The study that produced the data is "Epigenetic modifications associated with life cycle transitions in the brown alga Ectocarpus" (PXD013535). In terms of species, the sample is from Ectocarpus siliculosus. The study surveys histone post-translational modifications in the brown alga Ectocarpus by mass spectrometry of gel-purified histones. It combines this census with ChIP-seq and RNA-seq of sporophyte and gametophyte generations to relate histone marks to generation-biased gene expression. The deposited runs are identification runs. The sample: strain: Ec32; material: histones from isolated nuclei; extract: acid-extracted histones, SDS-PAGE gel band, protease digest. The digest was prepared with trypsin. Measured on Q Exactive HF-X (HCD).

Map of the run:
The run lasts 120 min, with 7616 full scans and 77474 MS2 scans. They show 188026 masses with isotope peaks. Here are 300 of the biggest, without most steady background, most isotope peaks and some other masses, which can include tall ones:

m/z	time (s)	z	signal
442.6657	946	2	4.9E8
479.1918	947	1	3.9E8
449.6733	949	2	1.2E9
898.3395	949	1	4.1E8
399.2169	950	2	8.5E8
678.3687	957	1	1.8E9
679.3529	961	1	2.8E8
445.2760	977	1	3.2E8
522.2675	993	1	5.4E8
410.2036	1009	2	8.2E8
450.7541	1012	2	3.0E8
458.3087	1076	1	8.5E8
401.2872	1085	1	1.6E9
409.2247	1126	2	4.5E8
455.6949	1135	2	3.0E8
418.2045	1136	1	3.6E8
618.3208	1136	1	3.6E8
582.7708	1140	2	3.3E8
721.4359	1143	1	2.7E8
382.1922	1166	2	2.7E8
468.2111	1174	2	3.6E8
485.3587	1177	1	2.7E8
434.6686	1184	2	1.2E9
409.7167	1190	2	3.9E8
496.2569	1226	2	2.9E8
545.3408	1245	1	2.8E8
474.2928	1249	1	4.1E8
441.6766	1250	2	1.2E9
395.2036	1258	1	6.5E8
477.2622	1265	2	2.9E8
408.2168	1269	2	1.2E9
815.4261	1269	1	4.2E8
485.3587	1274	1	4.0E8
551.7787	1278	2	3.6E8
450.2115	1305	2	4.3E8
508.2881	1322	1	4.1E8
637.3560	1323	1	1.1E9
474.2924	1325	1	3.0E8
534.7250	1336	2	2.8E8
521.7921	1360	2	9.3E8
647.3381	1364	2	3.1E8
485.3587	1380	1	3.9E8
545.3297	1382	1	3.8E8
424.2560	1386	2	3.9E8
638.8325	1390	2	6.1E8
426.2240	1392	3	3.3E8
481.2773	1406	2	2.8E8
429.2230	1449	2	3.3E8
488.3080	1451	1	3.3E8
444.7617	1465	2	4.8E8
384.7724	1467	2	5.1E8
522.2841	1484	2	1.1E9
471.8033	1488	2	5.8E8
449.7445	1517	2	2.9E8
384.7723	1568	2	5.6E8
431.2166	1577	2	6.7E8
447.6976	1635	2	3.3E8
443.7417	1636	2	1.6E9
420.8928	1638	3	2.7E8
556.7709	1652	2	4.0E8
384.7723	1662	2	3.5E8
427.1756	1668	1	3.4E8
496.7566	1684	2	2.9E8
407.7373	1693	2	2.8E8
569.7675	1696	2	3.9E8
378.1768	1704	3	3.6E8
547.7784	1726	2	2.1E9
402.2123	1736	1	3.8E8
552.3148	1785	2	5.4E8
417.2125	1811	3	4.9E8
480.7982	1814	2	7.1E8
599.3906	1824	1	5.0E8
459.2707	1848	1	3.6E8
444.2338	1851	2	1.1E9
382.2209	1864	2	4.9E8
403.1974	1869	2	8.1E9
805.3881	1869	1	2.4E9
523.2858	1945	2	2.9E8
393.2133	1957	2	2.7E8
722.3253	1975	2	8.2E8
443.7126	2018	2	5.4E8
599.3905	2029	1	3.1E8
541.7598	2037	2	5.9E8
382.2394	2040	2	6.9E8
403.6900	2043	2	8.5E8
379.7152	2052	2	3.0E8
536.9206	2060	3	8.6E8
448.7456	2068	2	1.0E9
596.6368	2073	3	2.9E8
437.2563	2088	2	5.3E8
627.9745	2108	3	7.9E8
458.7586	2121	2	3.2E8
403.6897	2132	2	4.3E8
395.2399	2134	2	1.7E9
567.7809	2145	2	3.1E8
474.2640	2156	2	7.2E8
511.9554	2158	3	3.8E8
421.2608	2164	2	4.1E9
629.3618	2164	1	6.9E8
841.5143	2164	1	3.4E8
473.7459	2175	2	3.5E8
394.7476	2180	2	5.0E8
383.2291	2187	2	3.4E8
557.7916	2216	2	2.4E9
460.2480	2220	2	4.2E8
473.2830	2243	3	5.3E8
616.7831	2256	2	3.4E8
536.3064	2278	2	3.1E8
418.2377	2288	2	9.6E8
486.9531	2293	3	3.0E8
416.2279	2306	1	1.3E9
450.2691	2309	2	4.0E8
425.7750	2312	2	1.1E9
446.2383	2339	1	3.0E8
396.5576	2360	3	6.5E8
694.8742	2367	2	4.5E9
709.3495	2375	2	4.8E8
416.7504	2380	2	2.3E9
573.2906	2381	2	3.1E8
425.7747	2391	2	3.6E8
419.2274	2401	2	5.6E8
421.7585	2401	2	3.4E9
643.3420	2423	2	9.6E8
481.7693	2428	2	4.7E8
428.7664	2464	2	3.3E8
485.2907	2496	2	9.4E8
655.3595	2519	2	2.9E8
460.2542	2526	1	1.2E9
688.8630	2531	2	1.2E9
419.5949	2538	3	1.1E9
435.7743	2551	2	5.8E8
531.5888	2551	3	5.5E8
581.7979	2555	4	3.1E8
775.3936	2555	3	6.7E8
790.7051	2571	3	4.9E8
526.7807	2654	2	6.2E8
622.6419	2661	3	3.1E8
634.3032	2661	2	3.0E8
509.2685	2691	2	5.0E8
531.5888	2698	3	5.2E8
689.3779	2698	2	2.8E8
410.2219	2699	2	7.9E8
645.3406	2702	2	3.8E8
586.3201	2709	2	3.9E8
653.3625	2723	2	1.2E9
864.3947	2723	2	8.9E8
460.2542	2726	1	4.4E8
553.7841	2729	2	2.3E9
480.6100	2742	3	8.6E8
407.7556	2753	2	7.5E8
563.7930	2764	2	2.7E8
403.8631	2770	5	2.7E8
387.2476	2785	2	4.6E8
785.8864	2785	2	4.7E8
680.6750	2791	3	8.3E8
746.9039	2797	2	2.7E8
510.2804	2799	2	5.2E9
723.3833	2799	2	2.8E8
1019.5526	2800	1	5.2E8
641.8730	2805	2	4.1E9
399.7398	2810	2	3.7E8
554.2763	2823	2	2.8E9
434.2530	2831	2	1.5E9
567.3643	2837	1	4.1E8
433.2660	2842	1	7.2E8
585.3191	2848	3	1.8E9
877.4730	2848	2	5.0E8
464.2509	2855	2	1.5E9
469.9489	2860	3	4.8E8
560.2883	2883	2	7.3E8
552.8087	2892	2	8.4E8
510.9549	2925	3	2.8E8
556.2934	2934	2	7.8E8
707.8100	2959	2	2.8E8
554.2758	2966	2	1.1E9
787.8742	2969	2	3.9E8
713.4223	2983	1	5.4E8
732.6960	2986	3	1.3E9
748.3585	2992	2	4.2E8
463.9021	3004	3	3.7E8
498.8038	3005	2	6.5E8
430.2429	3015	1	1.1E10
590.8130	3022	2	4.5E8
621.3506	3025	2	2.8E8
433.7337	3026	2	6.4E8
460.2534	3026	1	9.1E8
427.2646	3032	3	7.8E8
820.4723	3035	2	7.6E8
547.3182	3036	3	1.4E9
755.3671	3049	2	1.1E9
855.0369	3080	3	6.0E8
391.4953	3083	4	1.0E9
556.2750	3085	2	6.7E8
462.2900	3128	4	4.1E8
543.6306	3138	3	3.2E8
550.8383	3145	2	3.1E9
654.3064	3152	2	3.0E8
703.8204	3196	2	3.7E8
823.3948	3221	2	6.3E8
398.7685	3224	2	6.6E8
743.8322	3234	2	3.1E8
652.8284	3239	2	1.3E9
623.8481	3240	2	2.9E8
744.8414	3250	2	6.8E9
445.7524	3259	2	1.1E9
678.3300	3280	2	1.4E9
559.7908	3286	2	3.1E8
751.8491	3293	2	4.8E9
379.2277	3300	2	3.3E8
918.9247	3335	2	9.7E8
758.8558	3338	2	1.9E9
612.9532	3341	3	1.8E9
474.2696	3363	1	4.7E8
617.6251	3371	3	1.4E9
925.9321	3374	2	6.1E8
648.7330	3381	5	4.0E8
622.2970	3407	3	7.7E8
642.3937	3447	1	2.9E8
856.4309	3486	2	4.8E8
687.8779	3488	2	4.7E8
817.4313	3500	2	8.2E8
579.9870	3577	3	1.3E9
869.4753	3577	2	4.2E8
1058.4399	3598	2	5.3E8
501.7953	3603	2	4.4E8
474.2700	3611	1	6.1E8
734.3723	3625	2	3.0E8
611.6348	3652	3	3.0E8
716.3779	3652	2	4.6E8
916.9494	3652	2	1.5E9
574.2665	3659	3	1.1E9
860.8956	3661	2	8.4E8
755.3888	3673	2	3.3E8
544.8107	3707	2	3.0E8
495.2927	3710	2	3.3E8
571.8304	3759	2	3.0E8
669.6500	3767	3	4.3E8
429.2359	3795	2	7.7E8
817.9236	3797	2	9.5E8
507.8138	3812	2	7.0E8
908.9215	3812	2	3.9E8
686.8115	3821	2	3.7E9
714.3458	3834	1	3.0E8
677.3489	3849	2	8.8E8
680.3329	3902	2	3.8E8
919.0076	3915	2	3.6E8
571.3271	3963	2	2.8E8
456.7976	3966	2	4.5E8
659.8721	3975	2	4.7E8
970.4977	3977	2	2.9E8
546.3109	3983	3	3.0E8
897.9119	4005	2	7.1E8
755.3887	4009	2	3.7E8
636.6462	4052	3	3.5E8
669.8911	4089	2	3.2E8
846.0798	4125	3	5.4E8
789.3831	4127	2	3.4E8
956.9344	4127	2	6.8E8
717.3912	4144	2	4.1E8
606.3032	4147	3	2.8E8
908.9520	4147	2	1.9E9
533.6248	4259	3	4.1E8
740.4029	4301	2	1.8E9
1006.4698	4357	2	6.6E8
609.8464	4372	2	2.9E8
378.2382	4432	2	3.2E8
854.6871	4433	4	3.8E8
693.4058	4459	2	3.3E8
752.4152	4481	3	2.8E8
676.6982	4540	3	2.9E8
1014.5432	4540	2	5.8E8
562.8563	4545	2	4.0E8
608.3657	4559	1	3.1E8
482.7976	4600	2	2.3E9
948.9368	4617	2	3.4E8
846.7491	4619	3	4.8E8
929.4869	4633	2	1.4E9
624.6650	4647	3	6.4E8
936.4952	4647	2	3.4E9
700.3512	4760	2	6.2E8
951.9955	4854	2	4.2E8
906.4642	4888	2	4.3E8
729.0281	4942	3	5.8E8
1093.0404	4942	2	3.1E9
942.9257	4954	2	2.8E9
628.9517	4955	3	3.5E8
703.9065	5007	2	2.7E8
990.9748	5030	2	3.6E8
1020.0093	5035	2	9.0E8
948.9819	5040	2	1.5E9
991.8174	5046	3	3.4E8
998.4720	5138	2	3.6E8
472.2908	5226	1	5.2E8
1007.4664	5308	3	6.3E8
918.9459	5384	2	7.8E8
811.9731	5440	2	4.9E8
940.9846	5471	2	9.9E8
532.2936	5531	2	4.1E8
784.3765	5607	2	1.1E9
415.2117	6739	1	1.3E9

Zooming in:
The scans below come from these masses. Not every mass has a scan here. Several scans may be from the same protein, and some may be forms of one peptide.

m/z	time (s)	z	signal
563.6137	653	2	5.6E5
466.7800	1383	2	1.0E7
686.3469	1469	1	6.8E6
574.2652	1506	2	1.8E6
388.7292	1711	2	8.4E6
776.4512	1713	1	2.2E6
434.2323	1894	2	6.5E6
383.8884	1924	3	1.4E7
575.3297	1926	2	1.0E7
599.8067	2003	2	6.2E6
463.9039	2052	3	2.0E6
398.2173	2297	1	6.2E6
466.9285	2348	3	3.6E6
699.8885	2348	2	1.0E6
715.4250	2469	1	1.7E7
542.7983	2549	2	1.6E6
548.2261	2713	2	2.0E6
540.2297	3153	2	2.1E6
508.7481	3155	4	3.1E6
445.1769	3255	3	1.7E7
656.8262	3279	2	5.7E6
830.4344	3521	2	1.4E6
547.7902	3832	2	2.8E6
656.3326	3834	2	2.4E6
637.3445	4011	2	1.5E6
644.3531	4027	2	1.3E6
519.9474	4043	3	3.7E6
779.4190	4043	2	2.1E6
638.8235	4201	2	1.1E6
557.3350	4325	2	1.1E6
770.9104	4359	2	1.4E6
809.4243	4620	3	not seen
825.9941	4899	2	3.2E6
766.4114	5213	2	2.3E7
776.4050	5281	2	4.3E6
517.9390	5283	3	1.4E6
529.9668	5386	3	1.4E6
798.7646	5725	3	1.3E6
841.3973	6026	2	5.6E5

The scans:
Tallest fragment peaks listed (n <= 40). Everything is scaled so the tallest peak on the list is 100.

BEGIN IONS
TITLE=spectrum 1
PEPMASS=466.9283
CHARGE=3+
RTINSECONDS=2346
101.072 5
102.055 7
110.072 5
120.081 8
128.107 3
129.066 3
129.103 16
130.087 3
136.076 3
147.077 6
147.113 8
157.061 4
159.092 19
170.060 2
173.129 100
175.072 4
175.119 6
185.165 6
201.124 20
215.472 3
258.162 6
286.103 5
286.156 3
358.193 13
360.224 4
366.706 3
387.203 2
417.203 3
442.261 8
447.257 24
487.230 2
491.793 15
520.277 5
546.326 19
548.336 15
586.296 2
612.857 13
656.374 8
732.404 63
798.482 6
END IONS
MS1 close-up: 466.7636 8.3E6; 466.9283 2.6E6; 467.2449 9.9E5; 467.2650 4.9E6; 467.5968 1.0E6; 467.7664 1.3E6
Top candidate: SSELVARPAELAR (firm)
Interpreted peaks: 102.055 immonium E, 147.077 a(2), 157.061 b(2)-H2O, 175.072 b(2), 175.119 y(1), 286.103 b(3)-H2O, 417.203 b(4), 442.261 y(8)^2, 491.793 y(9)^2, 548.336 y(10)^2, 612.857 y(11)^2, 656.374 y(6)
Probably co-isolated: TVWVSGGVK (2+), giving 147.113 y(1), 201.124 b(2), 360.224 y(4), 387.203 b(3), 447.257 y(5), 546.326 y(6), 732.404 y(7)

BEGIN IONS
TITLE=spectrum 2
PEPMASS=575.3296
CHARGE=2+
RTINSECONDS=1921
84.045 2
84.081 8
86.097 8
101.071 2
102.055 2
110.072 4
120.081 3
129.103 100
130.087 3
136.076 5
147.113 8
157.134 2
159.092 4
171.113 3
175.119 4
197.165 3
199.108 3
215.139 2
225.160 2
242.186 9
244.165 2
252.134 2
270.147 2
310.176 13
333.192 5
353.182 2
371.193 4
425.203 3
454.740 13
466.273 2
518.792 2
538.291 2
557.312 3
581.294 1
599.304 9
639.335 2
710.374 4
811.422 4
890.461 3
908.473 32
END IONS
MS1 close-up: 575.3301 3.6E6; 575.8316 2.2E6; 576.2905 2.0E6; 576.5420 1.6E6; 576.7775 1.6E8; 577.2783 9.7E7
Top candidate: LKPTATIDYK (firm)
Interpreted peaks: 84.081 immonium K-NH3, 86.097 immonium L/I, 129.103 y(1)-H2O, 130.087 y(1)-NH3, 136.076 immonium Y, 147.113 y(1), 225.160 b(2)-NH3, 242.186 b(2), 252.134 internal PTA-H2O, 270.147 internal PTA, 310.176 y(2), 371.193 internal PTAT, 425.203 y(3), 454.740 y(8)^2, 518.792 y(9)^2, 538.291 y(4), 599.304 internal PTATID, 639.335 y(5), 710.374 y(6), 811.422 y(7), 890.461 y(8)-H2O, 908.473 y(8)

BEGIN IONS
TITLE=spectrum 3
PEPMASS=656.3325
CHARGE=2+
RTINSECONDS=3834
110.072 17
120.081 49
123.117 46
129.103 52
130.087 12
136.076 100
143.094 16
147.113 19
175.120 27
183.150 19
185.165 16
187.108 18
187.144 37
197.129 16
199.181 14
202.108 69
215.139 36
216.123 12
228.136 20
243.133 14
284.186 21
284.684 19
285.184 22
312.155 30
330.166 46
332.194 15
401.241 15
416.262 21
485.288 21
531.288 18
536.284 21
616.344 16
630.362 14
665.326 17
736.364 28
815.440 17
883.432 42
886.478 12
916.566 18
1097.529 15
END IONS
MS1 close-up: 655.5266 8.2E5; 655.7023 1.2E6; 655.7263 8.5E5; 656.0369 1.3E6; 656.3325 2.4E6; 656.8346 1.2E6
Top candidate: LTDVFAEGFNAK (firm)
Interpreted peaks: 120.081 immonium F, 129.103 y(1)-H2O, 130.087 y(1)-NH3, 147.113 y(1), 187.144 a(2), 197.129 b(2)-H2O, 215.139 b(2), 312.155 b(3)-H2O, 330.166 b(3), 332.194 y(3), 536.284 y(5), 665.326 y(6), 736.364 y(7), 883.432 y(8), 1097.529 y(10)

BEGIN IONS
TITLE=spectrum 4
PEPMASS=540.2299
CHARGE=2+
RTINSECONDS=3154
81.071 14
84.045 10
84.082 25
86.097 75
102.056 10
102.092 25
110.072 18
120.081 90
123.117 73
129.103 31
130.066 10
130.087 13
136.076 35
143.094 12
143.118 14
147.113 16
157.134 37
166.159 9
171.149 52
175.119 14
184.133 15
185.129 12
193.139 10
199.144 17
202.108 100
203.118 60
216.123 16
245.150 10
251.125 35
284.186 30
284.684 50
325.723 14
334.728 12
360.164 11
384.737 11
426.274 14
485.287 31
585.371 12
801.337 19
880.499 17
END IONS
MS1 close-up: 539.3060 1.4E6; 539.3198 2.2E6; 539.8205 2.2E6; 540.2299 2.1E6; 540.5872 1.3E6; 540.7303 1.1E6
Top candidate: FMYDNFDK (good)
Interpreted peaks: 84.082 immonium K-NH3, 120.081 immonium F, 129.103 y(1)-H2O, 130.087 y(1)-NH3, 136.076 immonium Y, 147.113 y(1), 251.125 a(2), 801.337 y(6)

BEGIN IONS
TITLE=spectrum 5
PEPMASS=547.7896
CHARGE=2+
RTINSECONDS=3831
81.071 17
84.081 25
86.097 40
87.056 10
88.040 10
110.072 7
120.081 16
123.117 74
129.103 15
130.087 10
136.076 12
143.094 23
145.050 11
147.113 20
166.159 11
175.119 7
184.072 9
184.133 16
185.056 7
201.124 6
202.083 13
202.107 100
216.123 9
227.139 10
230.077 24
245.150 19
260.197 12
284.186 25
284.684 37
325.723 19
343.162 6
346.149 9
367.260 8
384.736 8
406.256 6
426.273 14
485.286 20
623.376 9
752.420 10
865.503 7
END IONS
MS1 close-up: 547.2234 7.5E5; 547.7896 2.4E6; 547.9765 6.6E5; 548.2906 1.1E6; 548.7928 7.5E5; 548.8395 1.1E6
Top candidate: NDLESYILK (firm)
Interpreted peaks: 84.081 immonium K-NH3, 86.097 immonium L/I, 87.056 a(1), 88.040 immonium D, 129.103 y(1)-H2O, 130.087 y(1)-NH3, 136.076 immonium Y, 147.113 y(1), 202.083 a(2), 230.077 b(2), 260.197 y(2), 343.162 b(3), 623.376 y(5), 752.420 y(6), 865.503 y(7)

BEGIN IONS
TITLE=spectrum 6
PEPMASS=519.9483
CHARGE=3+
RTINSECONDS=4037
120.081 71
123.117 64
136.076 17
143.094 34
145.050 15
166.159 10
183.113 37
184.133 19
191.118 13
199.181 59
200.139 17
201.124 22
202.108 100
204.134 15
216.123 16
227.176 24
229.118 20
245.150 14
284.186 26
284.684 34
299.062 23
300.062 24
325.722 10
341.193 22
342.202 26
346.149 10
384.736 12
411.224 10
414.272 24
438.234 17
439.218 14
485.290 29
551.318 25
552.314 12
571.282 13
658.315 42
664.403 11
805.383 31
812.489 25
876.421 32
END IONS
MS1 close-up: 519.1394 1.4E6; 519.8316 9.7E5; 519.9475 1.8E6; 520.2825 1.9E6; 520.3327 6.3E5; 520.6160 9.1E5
Top candidate: QVDILLAFSTEHGK (good)
Interpreted peaks: 120.081 immonium F, 200.139 a(2), 204.134 y(2), 341.193 y(3), 342.202 internal DIL, 438.234 b(4)-H2O, 439.218 b(4)-NH3, 551.318 b(5)-H2O, 571.282 y(5), 658.315 y(6), 664.403 b(6)-H2O, 805.383 y(7), 876.421 y(8)

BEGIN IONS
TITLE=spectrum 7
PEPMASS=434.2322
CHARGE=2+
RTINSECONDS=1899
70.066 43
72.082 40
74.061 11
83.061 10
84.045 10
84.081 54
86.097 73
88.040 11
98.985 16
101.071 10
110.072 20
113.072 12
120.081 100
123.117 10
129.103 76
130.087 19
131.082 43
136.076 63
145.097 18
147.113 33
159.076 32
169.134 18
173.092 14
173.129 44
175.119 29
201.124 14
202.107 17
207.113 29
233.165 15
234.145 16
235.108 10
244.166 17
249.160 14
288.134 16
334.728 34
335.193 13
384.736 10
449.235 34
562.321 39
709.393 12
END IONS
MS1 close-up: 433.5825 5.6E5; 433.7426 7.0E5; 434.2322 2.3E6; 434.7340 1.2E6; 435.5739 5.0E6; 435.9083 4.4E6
Top candidate: ASFLNTSK (firm)
Interpreted peaks: 74.061 immonium T, 84.081 immonium K-NH3, 86.097 immonium L/I, 120.081 immonium F, 129.103 y(1)-H2O, 130.087 y(1)-NH3, 131.082 a(2), 147.113 y(1), 159.076 b(2), 234.145 y(2), 288.134 b(3)-H2O, 335.193 y(3), 449.235 y(4), 562.321 y(5), 709.393 y(6)

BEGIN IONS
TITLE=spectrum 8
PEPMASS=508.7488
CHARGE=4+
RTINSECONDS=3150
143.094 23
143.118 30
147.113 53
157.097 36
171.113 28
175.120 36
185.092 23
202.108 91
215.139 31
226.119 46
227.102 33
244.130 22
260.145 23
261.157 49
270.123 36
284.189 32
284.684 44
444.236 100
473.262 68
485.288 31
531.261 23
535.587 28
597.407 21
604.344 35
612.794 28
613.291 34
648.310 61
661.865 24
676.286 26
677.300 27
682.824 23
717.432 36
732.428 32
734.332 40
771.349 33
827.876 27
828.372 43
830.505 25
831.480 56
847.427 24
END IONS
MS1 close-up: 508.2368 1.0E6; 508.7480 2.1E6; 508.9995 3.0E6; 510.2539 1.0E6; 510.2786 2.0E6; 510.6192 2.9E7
Top candidate: no peptide assigned

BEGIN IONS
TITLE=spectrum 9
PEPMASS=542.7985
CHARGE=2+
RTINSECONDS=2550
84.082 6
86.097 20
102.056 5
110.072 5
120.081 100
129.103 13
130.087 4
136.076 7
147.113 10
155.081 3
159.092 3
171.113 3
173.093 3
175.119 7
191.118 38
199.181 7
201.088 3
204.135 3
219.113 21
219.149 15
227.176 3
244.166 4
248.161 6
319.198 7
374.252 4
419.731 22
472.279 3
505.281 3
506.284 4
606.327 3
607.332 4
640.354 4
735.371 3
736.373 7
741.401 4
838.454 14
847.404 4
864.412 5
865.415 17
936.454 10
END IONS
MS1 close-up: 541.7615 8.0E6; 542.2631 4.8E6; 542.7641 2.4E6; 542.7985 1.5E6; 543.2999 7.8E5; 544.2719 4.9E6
Top candidate: LLEEGAPIDK (tentative)
Interpreted peaks: 84.082 immonium K-NH3, 86.097 immonium L/I, 102.056 immonium E, 129.103 y(1)-H2O, 130.087 y(1)-NH3, 147.113 y(1), 199.181 a(2), 227.176 b(2), 472.279 y(4)
Probably co-isolated: FAEETWATK (2+), giving 219.113 b(2), 248.161 y(2), 319.198 y(3), 505.281 y(4), 606.327 y(5), 735.371 y(6), 864.412 y(7)

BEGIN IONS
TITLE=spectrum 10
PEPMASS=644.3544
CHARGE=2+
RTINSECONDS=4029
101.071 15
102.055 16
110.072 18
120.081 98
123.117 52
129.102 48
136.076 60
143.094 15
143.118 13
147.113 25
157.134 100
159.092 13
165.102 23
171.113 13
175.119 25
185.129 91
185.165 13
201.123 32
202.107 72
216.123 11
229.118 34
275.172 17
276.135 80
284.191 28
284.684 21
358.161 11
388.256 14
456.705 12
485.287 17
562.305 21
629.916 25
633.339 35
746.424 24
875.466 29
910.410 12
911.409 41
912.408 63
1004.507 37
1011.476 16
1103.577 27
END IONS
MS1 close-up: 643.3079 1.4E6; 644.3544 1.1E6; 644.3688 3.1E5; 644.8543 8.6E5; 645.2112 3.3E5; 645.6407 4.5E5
Top candidate: AIVEELAC[Propionamide]LGAK (good)
Interpreted peaks: 102.055 immonium E, 129.102 y(1)-H2O, 147.113 y(1), 157.134 a(2), 185.129 b(2), 201.123 y(2)-NH3, 275.172 y(3), 358.161 internal VEE, 388.256 y(4), 562.305 y(5), 633.339 y(6), 746.424 y(7), 875.466 y(8), 1004.507 y(9), 1103.577 y(10)

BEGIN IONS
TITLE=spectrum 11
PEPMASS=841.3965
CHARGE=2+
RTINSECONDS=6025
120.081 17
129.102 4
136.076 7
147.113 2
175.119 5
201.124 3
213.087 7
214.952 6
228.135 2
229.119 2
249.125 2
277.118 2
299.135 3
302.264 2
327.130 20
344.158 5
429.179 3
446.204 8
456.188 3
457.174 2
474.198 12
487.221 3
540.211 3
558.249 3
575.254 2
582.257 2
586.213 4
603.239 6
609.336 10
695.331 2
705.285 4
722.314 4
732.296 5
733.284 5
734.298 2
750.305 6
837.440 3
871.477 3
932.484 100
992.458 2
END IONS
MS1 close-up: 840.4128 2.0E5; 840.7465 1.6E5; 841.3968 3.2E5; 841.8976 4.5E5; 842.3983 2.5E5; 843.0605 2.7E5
Top candidate: unidentified

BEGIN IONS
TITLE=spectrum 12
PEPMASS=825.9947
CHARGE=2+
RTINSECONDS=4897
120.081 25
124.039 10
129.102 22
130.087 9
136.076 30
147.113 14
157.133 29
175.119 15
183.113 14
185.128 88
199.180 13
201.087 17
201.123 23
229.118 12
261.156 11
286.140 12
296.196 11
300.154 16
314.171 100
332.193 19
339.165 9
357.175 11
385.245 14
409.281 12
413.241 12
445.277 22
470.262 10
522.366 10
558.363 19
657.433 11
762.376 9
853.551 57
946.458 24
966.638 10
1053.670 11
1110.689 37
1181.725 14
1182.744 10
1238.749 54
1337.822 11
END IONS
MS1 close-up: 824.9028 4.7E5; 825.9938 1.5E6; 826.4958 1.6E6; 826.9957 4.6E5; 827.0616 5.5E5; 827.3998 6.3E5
Top candidate: LAEVGAGSLPVVLLANK (firm)
Interpreted peaks: 129.102 y(1)-H2O, 130.087 y(1)-NH3, 147.113 y(1), 157.133 a(2), 183.113 internal SL-H2O, 185.128 b(2), 201.087 internal AE, 201.123 internal SL, 229.118 internal EV, 261.156 y(2), 286.140 internal EVG, 296.196 internal PVV, 300.154 internal AEV, 314.171 b(3), 332.193 y(3), 357.175 internal AEVG, 385.245 a(4), 409.281 internal LPVV, 413.241 b(4), 445.277 y(4), 470.262 b(5), 522.366 internal PVVLL, 558.363 y(5), 657.433 y(6), 853.551 y(8), 966.638 y(9), 1053.670 y(10), 1110.689 y(11), 1181.725 y(12), 1238.749 y(13), 1337.822 y(14)

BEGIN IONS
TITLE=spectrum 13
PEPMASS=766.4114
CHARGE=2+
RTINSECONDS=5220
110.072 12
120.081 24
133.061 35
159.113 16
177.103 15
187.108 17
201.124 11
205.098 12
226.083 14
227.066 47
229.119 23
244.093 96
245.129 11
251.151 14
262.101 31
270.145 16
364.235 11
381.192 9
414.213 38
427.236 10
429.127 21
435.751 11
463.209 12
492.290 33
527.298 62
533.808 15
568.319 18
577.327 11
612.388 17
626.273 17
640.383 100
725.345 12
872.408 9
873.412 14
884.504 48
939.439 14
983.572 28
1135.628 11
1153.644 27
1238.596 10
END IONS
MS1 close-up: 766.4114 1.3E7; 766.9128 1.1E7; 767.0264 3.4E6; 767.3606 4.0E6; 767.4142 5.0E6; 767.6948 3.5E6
Top candidate: YLHLLPFVTSVEN (firm)
Interpreted peaks: 110.072 immonium H, 120.081 immonium F, 133.061 y(1), 159.113 internal SV-CO, 187.108 internal SV, 201.124 internal VT, 229.119 internal VE, 244.093 y(2)-H2O, 245.129 internal PF, 251.151 internal LH, 262.101 y(2), 364.235 internal LHL, 414.213 b(3), 492.290 b(8)^2, 527.298 b(4), 533.808 b(9)-H2O^2, 577.327 b(10)-H2O^2, 612.388 a(5), 640.383 b(5), 884.504 b(7), 983.572 b(8), 1153.644 b(10)-H2O

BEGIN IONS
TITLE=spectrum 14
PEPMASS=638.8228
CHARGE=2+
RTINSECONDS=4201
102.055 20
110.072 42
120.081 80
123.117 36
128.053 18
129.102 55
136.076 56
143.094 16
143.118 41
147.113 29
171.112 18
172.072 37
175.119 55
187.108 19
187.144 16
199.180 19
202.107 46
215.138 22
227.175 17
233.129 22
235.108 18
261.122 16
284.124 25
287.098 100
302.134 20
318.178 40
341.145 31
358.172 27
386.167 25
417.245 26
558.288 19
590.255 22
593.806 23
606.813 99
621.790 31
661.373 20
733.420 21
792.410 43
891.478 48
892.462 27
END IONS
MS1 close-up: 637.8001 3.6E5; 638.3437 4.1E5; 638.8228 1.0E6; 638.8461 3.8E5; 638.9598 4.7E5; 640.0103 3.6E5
Top candidate: GNDVVMMLVGNK (firm)
Interpreted peaks: 129.102 y(1)-H2O, 147.113 y(1), 172.072 b(2), 287.098 b(3), 318.178 y(3), 358.172 a(4), 386.167 b(4), 417.245 y(4), 661.373 y(6), 792.410 y(7), 891.478 y(8)

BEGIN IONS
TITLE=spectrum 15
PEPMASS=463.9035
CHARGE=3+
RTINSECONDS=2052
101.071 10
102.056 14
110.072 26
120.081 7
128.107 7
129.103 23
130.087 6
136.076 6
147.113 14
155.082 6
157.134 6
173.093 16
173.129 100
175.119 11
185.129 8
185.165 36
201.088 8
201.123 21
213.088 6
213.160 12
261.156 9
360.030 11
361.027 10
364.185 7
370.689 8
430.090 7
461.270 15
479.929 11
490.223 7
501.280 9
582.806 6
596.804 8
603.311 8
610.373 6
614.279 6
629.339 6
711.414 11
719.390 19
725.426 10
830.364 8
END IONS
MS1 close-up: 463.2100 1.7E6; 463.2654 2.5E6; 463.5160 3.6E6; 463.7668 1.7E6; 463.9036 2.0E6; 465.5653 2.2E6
Top candidate: SDRLGEDGVSLNK (good)
Interpreted peaks: 102.056 immonium E, 129.103 y(1)-H2O, 130.087 y(1)-NH3, 147.113 y(1), 261.156 y(2), 461.270 y(4), 830.364 b(8)

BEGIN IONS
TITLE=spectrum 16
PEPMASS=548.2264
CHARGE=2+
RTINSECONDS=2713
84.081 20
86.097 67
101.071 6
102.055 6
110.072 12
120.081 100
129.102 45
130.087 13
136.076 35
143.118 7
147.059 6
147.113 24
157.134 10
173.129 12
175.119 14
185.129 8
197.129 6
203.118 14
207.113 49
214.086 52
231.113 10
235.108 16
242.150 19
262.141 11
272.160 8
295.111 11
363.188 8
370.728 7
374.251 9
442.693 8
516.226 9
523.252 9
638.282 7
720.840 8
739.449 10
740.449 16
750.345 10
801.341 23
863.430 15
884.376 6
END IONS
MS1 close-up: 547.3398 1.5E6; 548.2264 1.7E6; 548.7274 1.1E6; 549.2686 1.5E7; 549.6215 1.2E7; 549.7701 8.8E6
Top candidate: FM[Oxidation]YDNFDK (firm)
Interpreted peaks: 84.081 immonium K-NH3, 120.081 immonium F, 129.102 y(1)-H2O, 130.087 y(1)-NH3, 136.076 immonium Y, 147.113 y(1), 231.113 b(2)-CH4SO, 262.141 y(2), 295.111 b(2), 516.226 p-CH4SO^2, 523.252 y(4), 638.282 y(5), 801.341 y(6), 884.376 y(7)-CH4SO

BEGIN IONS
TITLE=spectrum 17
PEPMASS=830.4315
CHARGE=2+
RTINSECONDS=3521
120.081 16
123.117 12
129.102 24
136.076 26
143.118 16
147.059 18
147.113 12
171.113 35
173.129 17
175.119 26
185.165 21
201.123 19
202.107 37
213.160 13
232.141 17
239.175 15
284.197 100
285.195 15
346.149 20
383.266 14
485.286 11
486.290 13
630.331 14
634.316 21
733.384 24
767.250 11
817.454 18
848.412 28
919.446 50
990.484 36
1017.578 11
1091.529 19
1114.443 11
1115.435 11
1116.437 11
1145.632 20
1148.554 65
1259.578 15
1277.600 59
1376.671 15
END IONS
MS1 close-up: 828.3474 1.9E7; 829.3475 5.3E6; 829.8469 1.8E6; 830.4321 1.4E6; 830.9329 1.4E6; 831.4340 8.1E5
Top candidate: GLLVEGTAADVTTAEGR (firm)
Interpreted peaks: 143.118 a(2), 171.113 b(2), 173.129 internal VT-CO, 175.119 y(1), 185.165 internal LV-CO, 201.123 internal VT, 213.160 internal LV, 232.141 y(2), 284.197 b(3), 383.266 b(4), 634.316 y(6), 733.384 y(7), 848.412 y(8), 919.446 y(9), 990.484 y(10), 1091.529 y(11), 1148.554 y(12), 1259.578 y(13)-H2O, 1277.600 y(13), 1376.671 y(14)

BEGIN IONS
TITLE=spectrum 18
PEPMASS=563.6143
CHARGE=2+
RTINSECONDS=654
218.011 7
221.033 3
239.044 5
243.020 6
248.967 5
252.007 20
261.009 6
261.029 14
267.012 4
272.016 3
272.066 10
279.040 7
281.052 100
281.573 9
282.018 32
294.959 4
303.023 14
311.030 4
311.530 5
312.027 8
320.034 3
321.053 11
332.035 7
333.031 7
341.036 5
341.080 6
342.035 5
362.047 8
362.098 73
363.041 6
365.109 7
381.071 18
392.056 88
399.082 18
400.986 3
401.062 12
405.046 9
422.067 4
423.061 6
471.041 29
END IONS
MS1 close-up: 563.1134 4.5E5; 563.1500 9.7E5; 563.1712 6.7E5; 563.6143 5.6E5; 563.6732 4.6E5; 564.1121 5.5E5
Top candidate: not identified

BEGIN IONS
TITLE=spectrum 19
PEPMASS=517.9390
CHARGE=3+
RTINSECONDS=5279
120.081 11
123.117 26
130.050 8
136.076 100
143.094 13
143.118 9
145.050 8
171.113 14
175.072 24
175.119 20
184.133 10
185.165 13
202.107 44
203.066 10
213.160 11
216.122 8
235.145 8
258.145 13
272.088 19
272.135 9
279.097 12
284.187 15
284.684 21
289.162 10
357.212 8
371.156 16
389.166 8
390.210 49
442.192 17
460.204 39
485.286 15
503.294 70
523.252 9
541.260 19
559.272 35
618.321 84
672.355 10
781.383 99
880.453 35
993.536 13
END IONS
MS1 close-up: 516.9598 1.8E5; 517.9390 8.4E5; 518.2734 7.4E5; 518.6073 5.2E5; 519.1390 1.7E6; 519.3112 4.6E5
Top candidate: DSSVAVIVYDITNR (firm)
Interpreted peaks: 136.076 immonium Y, 143.118 internal VA-CO, 171.113 internal VA, 175.072 a(2), 175.119 y(1), 185.165 internal VI-CO, 203.066 b(2), 213.160 internal VI, 258.145 internal SVA, 272.088 b(3)-H2O, 272.135 y(2)-NH3, 279.097 internal YD, 289.162 y(2), 357.212 internal SVAV, 371.156 b(4)-H2O, 389.166 b(4), 390.210 y(3), 442.192 b(5)-H2O, 460.204 b(5), 485.286 y(4)-H2O, 503.294 y(4), 541.260 b(6)-H2O, 559.272 b(6), 618.321 y(5), 672.355 b(7), 781.383 y(6), 880.453 y(7), 993.536 y(8)

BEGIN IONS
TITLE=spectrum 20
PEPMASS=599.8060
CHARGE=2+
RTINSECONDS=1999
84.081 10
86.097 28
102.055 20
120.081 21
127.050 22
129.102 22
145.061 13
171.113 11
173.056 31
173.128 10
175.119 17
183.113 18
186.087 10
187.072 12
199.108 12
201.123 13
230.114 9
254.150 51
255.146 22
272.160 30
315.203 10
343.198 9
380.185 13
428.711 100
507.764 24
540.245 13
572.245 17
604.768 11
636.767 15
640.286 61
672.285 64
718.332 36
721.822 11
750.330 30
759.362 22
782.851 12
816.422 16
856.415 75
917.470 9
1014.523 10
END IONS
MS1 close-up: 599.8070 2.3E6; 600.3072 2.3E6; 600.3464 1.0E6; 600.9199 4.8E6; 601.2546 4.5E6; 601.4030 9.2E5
Top candidate: LSAAPPTEDAAR (good)
Interpreted peaks: 86.097 immonium L/I, 102.055 immonium E, 171.113 internal PT-CO, 173.128 a(2), 175.119 y(1), 183.113 b(2)-H2O, 187.072 internal DA, 199.108 internal PT, 201.123 b(2), 230.114 internal SAA, 254.150 b(3)-H2O, 272.160 b(3), 315.203 a(4), 343.198 b(4), 380.185 y(7)^2, 428.711 y(8)^2, 759.362 y(7), 856.415 y(8)

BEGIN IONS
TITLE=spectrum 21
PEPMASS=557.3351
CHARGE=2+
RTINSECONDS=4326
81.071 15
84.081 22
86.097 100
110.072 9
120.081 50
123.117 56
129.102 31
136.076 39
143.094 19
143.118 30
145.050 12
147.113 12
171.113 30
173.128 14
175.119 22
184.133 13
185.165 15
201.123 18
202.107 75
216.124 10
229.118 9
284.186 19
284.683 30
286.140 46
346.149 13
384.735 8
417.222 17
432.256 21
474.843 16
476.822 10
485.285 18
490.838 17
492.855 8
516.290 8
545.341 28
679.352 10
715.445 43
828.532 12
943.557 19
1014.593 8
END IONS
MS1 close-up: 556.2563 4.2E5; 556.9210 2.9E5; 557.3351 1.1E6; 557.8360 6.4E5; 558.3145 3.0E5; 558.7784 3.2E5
Top candidate: VADLGILGLSR (firm)
Interpreted peaks: 86.097 immonium L/I, 143.118 a(2), 171.113 b(2), 175.119 y(1), 286.140 b(3), 432.256 y(4), 545.341 y(5), 715.445 y(7), 828.532 y(8), 943.557 y(9), 1014.593 y(10)

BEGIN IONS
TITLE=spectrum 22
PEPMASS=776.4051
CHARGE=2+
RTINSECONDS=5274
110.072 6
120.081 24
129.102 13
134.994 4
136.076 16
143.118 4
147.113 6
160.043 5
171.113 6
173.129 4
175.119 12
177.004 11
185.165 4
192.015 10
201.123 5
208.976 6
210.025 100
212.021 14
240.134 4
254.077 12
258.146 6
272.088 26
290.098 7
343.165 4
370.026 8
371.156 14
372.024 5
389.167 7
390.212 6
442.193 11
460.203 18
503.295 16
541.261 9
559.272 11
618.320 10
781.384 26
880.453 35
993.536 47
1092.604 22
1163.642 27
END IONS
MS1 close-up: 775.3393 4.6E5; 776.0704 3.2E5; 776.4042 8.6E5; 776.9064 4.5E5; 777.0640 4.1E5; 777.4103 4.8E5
The same neutral mass as scan 19, in a different charge state and at about the same time. The peaks in common include that scan's b(6), y(1), y(3), y(4), y(5), y(6), y(7) and y(8).
Top candidate: DSSVAVIVYDITNR (firm)
Interpreted peaks: 136.076 immonium Y, 143.118 internal VA-CO, 171.113 internal VA, 175.119 y(1), 240.134 internal SVA-H2O, 258.146 internal SVA, 272.088 b(3)-H2O, 290.098 b(3), 371.156 b(4)-H2O, 389.167 b(4), 390.212 y(3), 442.193 b(5)-H2O, 460.203 b(5), 503.295 y(4), 541.261 b(6)-H2O, 559.272 b(6), 618.320 y(5), 781.384 y(6), 880.453 y(7), 993.536 y(8), 1092.604 y(9), 1163.642 y(10)

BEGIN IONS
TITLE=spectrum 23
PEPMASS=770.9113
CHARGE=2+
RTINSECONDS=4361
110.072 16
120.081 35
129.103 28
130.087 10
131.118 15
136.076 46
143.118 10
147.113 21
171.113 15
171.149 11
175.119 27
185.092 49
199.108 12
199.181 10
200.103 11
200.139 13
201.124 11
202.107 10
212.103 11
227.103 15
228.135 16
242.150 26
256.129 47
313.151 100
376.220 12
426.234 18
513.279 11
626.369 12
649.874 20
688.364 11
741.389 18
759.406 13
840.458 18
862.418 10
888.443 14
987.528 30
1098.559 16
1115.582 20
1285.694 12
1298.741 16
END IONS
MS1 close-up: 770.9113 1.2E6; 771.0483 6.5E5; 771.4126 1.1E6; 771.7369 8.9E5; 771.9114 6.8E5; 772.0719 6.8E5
Top candidate: [Acetyl]-AAAGLQFVDLHSAAK (firm)
Interpreted peaks: 110.072 immonium H, 120.081 immonium F, 129.103 y(1)-H2O, 130.087 y(1)-NH3, 143.118 internal GL-CO, 147.113 y(1), 171.113 internal GL, 185.092 b(2), 200.103 internal AAG, 200.139 y(2)-H2O, 201.124 y(2)-NH3, 228.135 a(3), 242.150 internal LQ, 256.129 b(3), 313.151 b(4), 376.220 y(4), 426.234 b(5), 513.279 y(5), 626.369 y(6), 741.389 y(7), 840.458 y(8), 987.528 y(9), 1098.559 y(10)-NH3, 1115.582 y(10), 1285.694 y(12)

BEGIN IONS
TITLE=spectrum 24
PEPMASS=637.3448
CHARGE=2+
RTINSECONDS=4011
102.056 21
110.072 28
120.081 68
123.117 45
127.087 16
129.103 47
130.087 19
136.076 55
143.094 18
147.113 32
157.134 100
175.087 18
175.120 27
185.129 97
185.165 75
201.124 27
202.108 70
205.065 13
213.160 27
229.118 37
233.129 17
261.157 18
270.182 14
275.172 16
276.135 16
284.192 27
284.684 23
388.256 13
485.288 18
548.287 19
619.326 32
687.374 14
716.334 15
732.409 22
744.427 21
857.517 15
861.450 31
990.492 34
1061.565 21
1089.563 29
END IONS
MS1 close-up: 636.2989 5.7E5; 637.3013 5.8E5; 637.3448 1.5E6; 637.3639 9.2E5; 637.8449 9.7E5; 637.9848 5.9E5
Relative to scan 10, this peptide measures about 14.02 Da lighter. The peaks in common include scan 10's b(2), y(1), y(3) and y(4). Shifted by that mass: scan 10's y(5) to 548.287, y(6) to 619.326, y(7) to 732.409, y(8) to 861.450, y(9) to 990.492.
Top candidate: AIVEELAC[Carbamidomethyl]LGAK (firm)
Interpreted peaks: 102.056 immonium E, 129.103 y(1)-H2O, 130.087 y(1)-NH3, 147.113 y(1), 157.134 a(2), 185.129 b(2), 201.124 y(2)-NH3, 275.172 y(3), 388.256 y(4), 548.287 y(5), 619.326 y(6), 732.409 y(7), 861.450 y(8), 990.492 y(9), 1089.563 y(10)

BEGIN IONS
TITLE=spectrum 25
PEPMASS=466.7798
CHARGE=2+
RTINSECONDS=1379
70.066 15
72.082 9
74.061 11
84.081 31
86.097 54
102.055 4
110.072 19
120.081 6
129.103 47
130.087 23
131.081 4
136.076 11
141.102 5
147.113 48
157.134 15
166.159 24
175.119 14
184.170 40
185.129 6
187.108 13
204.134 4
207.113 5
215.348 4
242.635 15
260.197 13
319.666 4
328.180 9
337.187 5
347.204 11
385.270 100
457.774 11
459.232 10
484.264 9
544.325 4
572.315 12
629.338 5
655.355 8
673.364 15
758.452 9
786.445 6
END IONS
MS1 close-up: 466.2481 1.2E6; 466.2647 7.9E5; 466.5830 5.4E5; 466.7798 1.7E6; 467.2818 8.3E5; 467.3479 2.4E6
Top candidate: RSTNLTLK (firm)
Interpreted peaks: 74.061 immonium T, 84.081 immonium K-NH3, 86.097 immonium L/I, 129.103 y(1)-H2O, 130.087 y(1)-NH3, 147.113 y(1), 260.197 y(2), 328.180 b(6)-H2O^2, 337.187 b(6)^2, 457.774 p-H2O^2, 459.232 b(4), 544.325 a(5), 572.315 b(5), 655.355 b(6)-H2O, 673.364 b(6), 758.452 a(7), 786.445 b(7)

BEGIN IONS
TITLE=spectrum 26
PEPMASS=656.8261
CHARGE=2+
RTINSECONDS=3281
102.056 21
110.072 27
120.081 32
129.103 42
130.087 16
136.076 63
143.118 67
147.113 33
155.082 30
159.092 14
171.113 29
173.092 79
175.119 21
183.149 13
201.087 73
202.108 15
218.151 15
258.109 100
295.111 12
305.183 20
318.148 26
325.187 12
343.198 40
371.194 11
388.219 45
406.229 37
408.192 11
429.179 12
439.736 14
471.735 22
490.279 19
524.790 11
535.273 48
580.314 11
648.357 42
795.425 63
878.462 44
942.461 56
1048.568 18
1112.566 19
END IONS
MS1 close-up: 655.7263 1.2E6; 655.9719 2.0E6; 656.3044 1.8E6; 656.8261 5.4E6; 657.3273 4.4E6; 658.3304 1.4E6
Top candidate: AEGIM[Oxidation]FIETSAK (firm)
Interpreted peaks: 102.056 immonium E, 120.081 immonium F, 129.103 y(1)-H2O, 130.087 y(1)-NH3, 143.118 internal GI-CO, 147.113 y(1), 171.113 internal GI, 173.092 a(2), 201.087 b(2), 218.151 y(2), 258.109 b(3), 295.111 internal M[Oxidation]F, 305.183 y(3), 318.148 internal GIM[Oxidation], 343.198 a(4), 371.194 b(4), 388.219 y(4)-H2O, 406.229 y(4), 439.736 y(8)-CH4SO^2, 471.735 y(8)^2, 535.273 y(5), 648.357 y(6), 795.425 y(7), 878.462 y(8)-CH4SO, 942.461 y(8), 1048.568 y(10)-CH4SO, 1112.566 y(10)

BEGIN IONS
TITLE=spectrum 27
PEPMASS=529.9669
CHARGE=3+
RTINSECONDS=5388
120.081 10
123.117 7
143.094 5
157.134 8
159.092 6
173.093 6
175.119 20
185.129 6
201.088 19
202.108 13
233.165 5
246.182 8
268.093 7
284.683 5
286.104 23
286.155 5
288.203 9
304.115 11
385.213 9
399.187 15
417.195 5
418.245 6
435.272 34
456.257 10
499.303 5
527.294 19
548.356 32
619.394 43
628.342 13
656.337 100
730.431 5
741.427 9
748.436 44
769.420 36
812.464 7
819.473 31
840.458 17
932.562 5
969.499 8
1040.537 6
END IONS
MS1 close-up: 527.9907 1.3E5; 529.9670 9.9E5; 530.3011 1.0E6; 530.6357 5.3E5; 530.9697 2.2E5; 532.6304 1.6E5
Top candidate: RGELAELAEAIFLR (firm)
Interpreted peaks: 120.081 immonium F, 157.134 internal LA-CO, 173.093 internal AE-CO, 175.119 y(1), 185.129 internal LA, 201.088 internal AE, 288.203 y(2), 385.213 b(7)^2, 418.245 y(3)-NH3, 435.272 y(3), 456.257 b(4), 499.303 a(5), 527.294 b(5), 548.356 y(4), 619.394 y(5), 628.342 a(6), 656.337 b(6), 730.431 y(6)-H2O, 741.427 a(7), 748.436 y(6), 769.420 b(7), 812.464 a(8), 819.473 y(7), 840.458 b(8), 932.562 y(8), 969.499 b(9), 1040.537 b(10)

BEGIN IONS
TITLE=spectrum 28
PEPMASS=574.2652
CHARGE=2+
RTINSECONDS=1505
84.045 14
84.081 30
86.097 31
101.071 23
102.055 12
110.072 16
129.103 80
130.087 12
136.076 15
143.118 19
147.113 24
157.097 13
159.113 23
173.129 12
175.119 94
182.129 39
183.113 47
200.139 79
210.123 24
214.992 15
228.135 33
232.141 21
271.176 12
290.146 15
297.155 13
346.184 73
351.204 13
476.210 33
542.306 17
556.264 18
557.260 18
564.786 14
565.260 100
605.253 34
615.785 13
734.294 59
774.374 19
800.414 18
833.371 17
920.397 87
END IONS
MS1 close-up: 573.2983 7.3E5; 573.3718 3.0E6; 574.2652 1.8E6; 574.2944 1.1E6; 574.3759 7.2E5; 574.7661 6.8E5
Top candidate: QVSVEEGEDR (firm)
Interpreted peaks: 84.045 immonium E-H2O, 101.071 a(1), 102.055 immonium E, 175.119 y(1), 200.139 a(2), 210.123 b(2)-H2O, 228.135 b(2), 290.146 y(2), 297.155 b(3)-H2O, 476.210 y(4), 565.260 p-H2O^2, 605.253 y(5), 734.294 y(6), 833.371 y(7), 920.397 y(8)

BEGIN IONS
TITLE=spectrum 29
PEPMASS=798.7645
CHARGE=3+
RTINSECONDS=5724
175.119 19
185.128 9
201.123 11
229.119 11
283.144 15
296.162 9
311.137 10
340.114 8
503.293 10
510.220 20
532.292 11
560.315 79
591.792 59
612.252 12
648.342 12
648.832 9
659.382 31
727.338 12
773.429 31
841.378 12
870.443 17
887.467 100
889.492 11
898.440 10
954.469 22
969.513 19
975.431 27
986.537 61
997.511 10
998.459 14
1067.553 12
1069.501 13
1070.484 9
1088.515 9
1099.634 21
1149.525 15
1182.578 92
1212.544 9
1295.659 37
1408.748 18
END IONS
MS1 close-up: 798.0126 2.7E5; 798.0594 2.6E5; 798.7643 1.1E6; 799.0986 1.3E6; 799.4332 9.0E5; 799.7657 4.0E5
Top candidate: LAEEHFGGLLDILVNNVGTNIR (firm)
Interpreted peaks: 175.119 y(1), 185.128 b(2), 201.123 internal LD-CO, 229.119 internal LD, 296.162 b(3)-H2O, 503.293 y(4), 560.315 y(5), 591.792 b(11)^2, 648.342 b(12)^2, 659.382 y(6), 727.338 b(6), 773.429 y(7), 841.378 b(8), 870.443 y(8)-NH3, 887.467 y(8), 954.469 b(9), 969.513 y(9)-NH3, 986.537 y(9), 1067.553 b(10), 1182.578 b(11), 1295.659 b(12), 1408.748 b(13)

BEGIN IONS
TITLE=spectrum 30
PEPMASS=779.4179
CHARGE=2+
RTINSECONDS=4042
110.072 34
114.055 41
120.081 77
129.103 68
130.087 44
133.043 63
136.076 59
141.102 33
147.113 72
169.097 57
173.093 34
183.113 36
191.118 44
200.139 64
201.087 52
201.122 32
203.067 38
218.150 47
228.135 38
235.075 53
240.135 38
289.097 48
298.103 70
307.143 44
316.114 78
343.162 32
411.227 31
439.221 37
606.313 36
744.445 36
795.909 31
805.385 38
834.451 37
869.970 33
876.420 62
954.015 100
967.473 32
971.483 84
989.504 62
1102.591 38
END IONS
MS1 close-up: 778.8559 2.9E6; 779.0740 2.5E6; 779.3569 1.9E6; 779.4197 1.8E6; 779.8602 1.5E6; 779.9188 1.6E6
Top candidate: QVDILLAFSTEHGK (firm)
Interpreted peaks: 110.072 immonium H, 120.081 immonium F, 129.103 y(1)-H2O, 130.087 y(1)-NH3, 147.113 y(1), 200.139 a(2), 228.135 b(2), 343.162 b(3), 439.221 b(4)-NH3, 805.385 y(7), 876.420 y(8), 989.504 y(9), 1102.591 y(10)

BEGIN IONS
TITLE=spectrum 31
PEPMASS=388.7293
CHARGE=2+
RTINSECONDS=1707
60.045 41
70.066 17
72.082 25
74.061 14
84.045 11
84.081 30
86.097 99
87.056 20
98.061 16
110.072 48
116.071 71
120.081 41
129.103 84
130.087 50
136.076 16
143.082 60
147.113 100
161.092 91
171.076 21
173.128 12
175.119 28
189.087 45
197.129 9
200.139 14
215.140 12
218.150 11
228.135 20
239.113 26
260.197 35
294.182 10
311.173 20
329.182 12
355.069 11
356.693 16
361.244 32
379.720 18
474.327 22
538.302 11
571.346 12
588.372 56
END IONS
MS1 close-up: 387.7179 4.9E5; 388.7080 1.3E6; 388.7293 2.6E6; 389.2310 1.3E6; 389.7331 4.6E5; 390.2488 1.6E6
Top candidate: STNLTLK (firm)
Interpreted peaks: 60.045 a(1), 74.061 immonium T, 84.081 immonium K-NH3, 86.097 immonium L/I, 87.056 immonium N, 129.103 y(1)-H2O, 130.087 y(1)-NH3, 147.113 y(1), 161.092 a(2), 171.076 b(2)-H2O, 189.087 b(2), 197.129 internal LT-H2O, 200.139 internal NL-CO, 215.140 internal LT, 228.135 internal NL, 260.197 y(2), 311.173 internal TNL-H2O, 329.182 internal TNL, 361.244 y(3), 379.720 p-H2O^2, 474.327 y(4), 571.346 y(5)-NH3, 588.372 y(5)

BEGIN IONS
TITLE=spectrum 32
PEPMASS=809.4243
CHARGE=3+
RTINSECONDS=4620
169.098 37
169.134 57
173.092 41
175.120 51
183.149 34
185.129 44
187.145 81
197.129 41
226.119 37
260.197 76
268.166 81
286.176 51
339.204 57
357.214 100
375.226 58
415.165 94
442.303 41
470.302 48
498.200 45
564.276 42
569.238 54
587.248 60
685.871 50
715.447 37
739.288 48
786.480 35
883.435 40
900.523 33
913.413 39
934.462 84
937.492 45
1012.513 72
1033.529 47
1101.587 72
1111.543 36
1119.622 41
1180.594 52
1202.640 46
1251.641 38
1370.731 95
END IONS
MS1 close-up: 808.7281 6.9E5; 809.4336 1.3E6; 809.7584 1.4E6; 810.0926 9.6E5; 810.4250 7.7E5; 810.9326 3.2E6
Top candidate: LATALPGMETAPATSNNANLIDIK (firm)
Interpreted peaks: 169.098 internal AP, 173.092 internal AT, 185.129 b(2), 260.197 y(2), 268.166 b(3)-H2O, 286.176 b(3), 339.204 b(4)-H2O, 357.214 b(4), 375.226 y(3), 415.165 internal PGME, 442.303 a(5), 470.302 b(5), 587.248 internal PGMETA, 685.871 y(13)^2, 715.447 y(6), 786.480 y(7), 900.523 y(8), 1101.587 y(10), 1202.640 y(11), 1370.731 y(13)

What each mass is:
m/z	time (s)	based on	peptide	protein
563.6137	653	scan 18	unknown	-
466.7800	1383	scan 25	RSTNLTLK	rps18
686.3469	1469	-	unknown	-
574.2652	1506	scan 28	QVSVEEGEDR	Rab6
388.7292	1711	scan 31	STNLTLK	rps18
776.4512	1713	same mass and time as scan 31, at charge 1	STNLTLK	rps18
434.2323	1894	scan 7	ASFLNTSK	Rab6
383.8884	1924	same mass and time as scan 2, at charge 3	LKPTATIDYK	rps18
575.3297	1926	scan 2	LKPTATIDYK	rps18
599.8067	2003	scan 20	LSAAPPTEDAAR	Rab6
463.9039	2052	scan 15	SDRLGEDGVSLNK	Rab32L
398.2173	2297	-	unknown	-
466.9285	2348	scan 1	SSELVARPAELAR	Hsp
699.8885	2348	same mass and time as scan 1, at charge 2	SSELVARPAELAR	Hsp
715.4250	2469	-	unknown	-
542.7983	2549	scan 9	LLEEGAPIDK (only a guess)	Chain A, Crystal Structure Of A Designed Full Consensus Ankyrin (D8LRX6), if the peptide is right
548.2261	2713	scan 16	FM[Oxidation]YDNFDK	Rab6
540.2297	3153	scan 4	FMYDNFDK	Rab6
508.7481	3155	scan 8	unknown	-
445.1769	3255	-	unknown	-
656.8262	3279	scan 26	AEGIM[Oxidation]FIETSAK	Rab6
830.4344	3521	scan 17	GLLVEGTAADVTTAEGR	Tropinone reductase, putative / tropine dehydrogenase, putative (D7FL76)
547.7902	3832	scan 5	NDLESYILK	Hsp
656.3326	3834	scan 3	LTDVFAEGFNAK	Hsp
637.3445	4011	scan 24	AIVEELAC[Carbamidomethyl]LGAK	Tropinone reductase, putative / tropine dehydrogenase, putative (D7FL76)
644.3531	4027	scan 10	AIVEELAC[Propionamide]LGAK	Tropinone reductase, putative / tropine dehydrogenase, putative (D7FL76)
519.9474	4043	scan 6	QVDILLAFSTEHGK	rps18
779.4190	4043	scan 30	QVDILLAFSTEHGK	rps18
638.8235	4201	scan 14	GNDVVMMLVGNK	Rab6
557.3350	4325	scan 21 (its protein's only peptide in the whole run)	VADLGILGLSR	F-box/LRR-repeat protein 15-like leucin rich repeat domain-containing protein (D8LSQ0) (rests on one peptide)
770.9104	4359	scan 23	[Acetyl]-AAAGLQFVDLHSAAK	Chain A, Crystal Structure Of A Designed Full Consensus Ankyrin (D8LRX6)
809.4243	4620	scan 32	LATALPGMETAPATSNNANLIDIK	Rab6
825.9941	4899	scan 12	LAEVGAGSLPVVLLANK	Rab32L
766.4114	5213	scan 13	YLHLLPFVTSVEN	rps18
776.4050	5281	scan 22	DSSVAVIVYDITNR	Rab6
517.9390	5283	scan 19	DSSVAVIVYDITNR	Rab6
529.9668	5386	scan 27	RGELAELAEAIFLR	Hsp
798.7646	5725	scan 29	LAEEHFGGLLDILVNNVGTNIR	Tropinone reductase, putative / tropine dehydrogenase, putative (D7FL76)
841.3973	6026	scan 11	unknown	-

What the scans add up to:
- Scans 1, 3, 5 and 27: 4 peptides of Heat shock protein 70 (Hsp, D7FLE9). These scans cover residues 273-284, 754-762 and 813-839 of its 984 residues.
- Scans 2, 6, 13, 25, 30 and 31: 5 peptides of Small ribosomal subunit protein bS18c (rps18, D1J7B6). These scans cover residues 46-69, 74-81 and 95-107 of its 107 residues.
- Scans 4, 7, 14, 16, 19, 20, 22, 26, 28 and 32: 8 peptides of Rab6, RAB family GTPase (Rab6, D7FMQ4). These scans cover residues 41-48, 93-114, 124-135, 143-152, 155-166 and 178-213 of its 217 residues.
- Scans 10, 17, 24 and 29: 3 peptides of Tropinone reductase, putative / tropine dehydrogenase, putative (Esi_0154_0059, D7FL76). These scans cover residues 64-75, 97-113 and 119-140 of its 307 residues.
- Scans 12 and 15: 2 peptides of Rab32L, RAB family GTPase (Rab32L, D7FK72). These scans cover residues 166-195 of its 297 residues.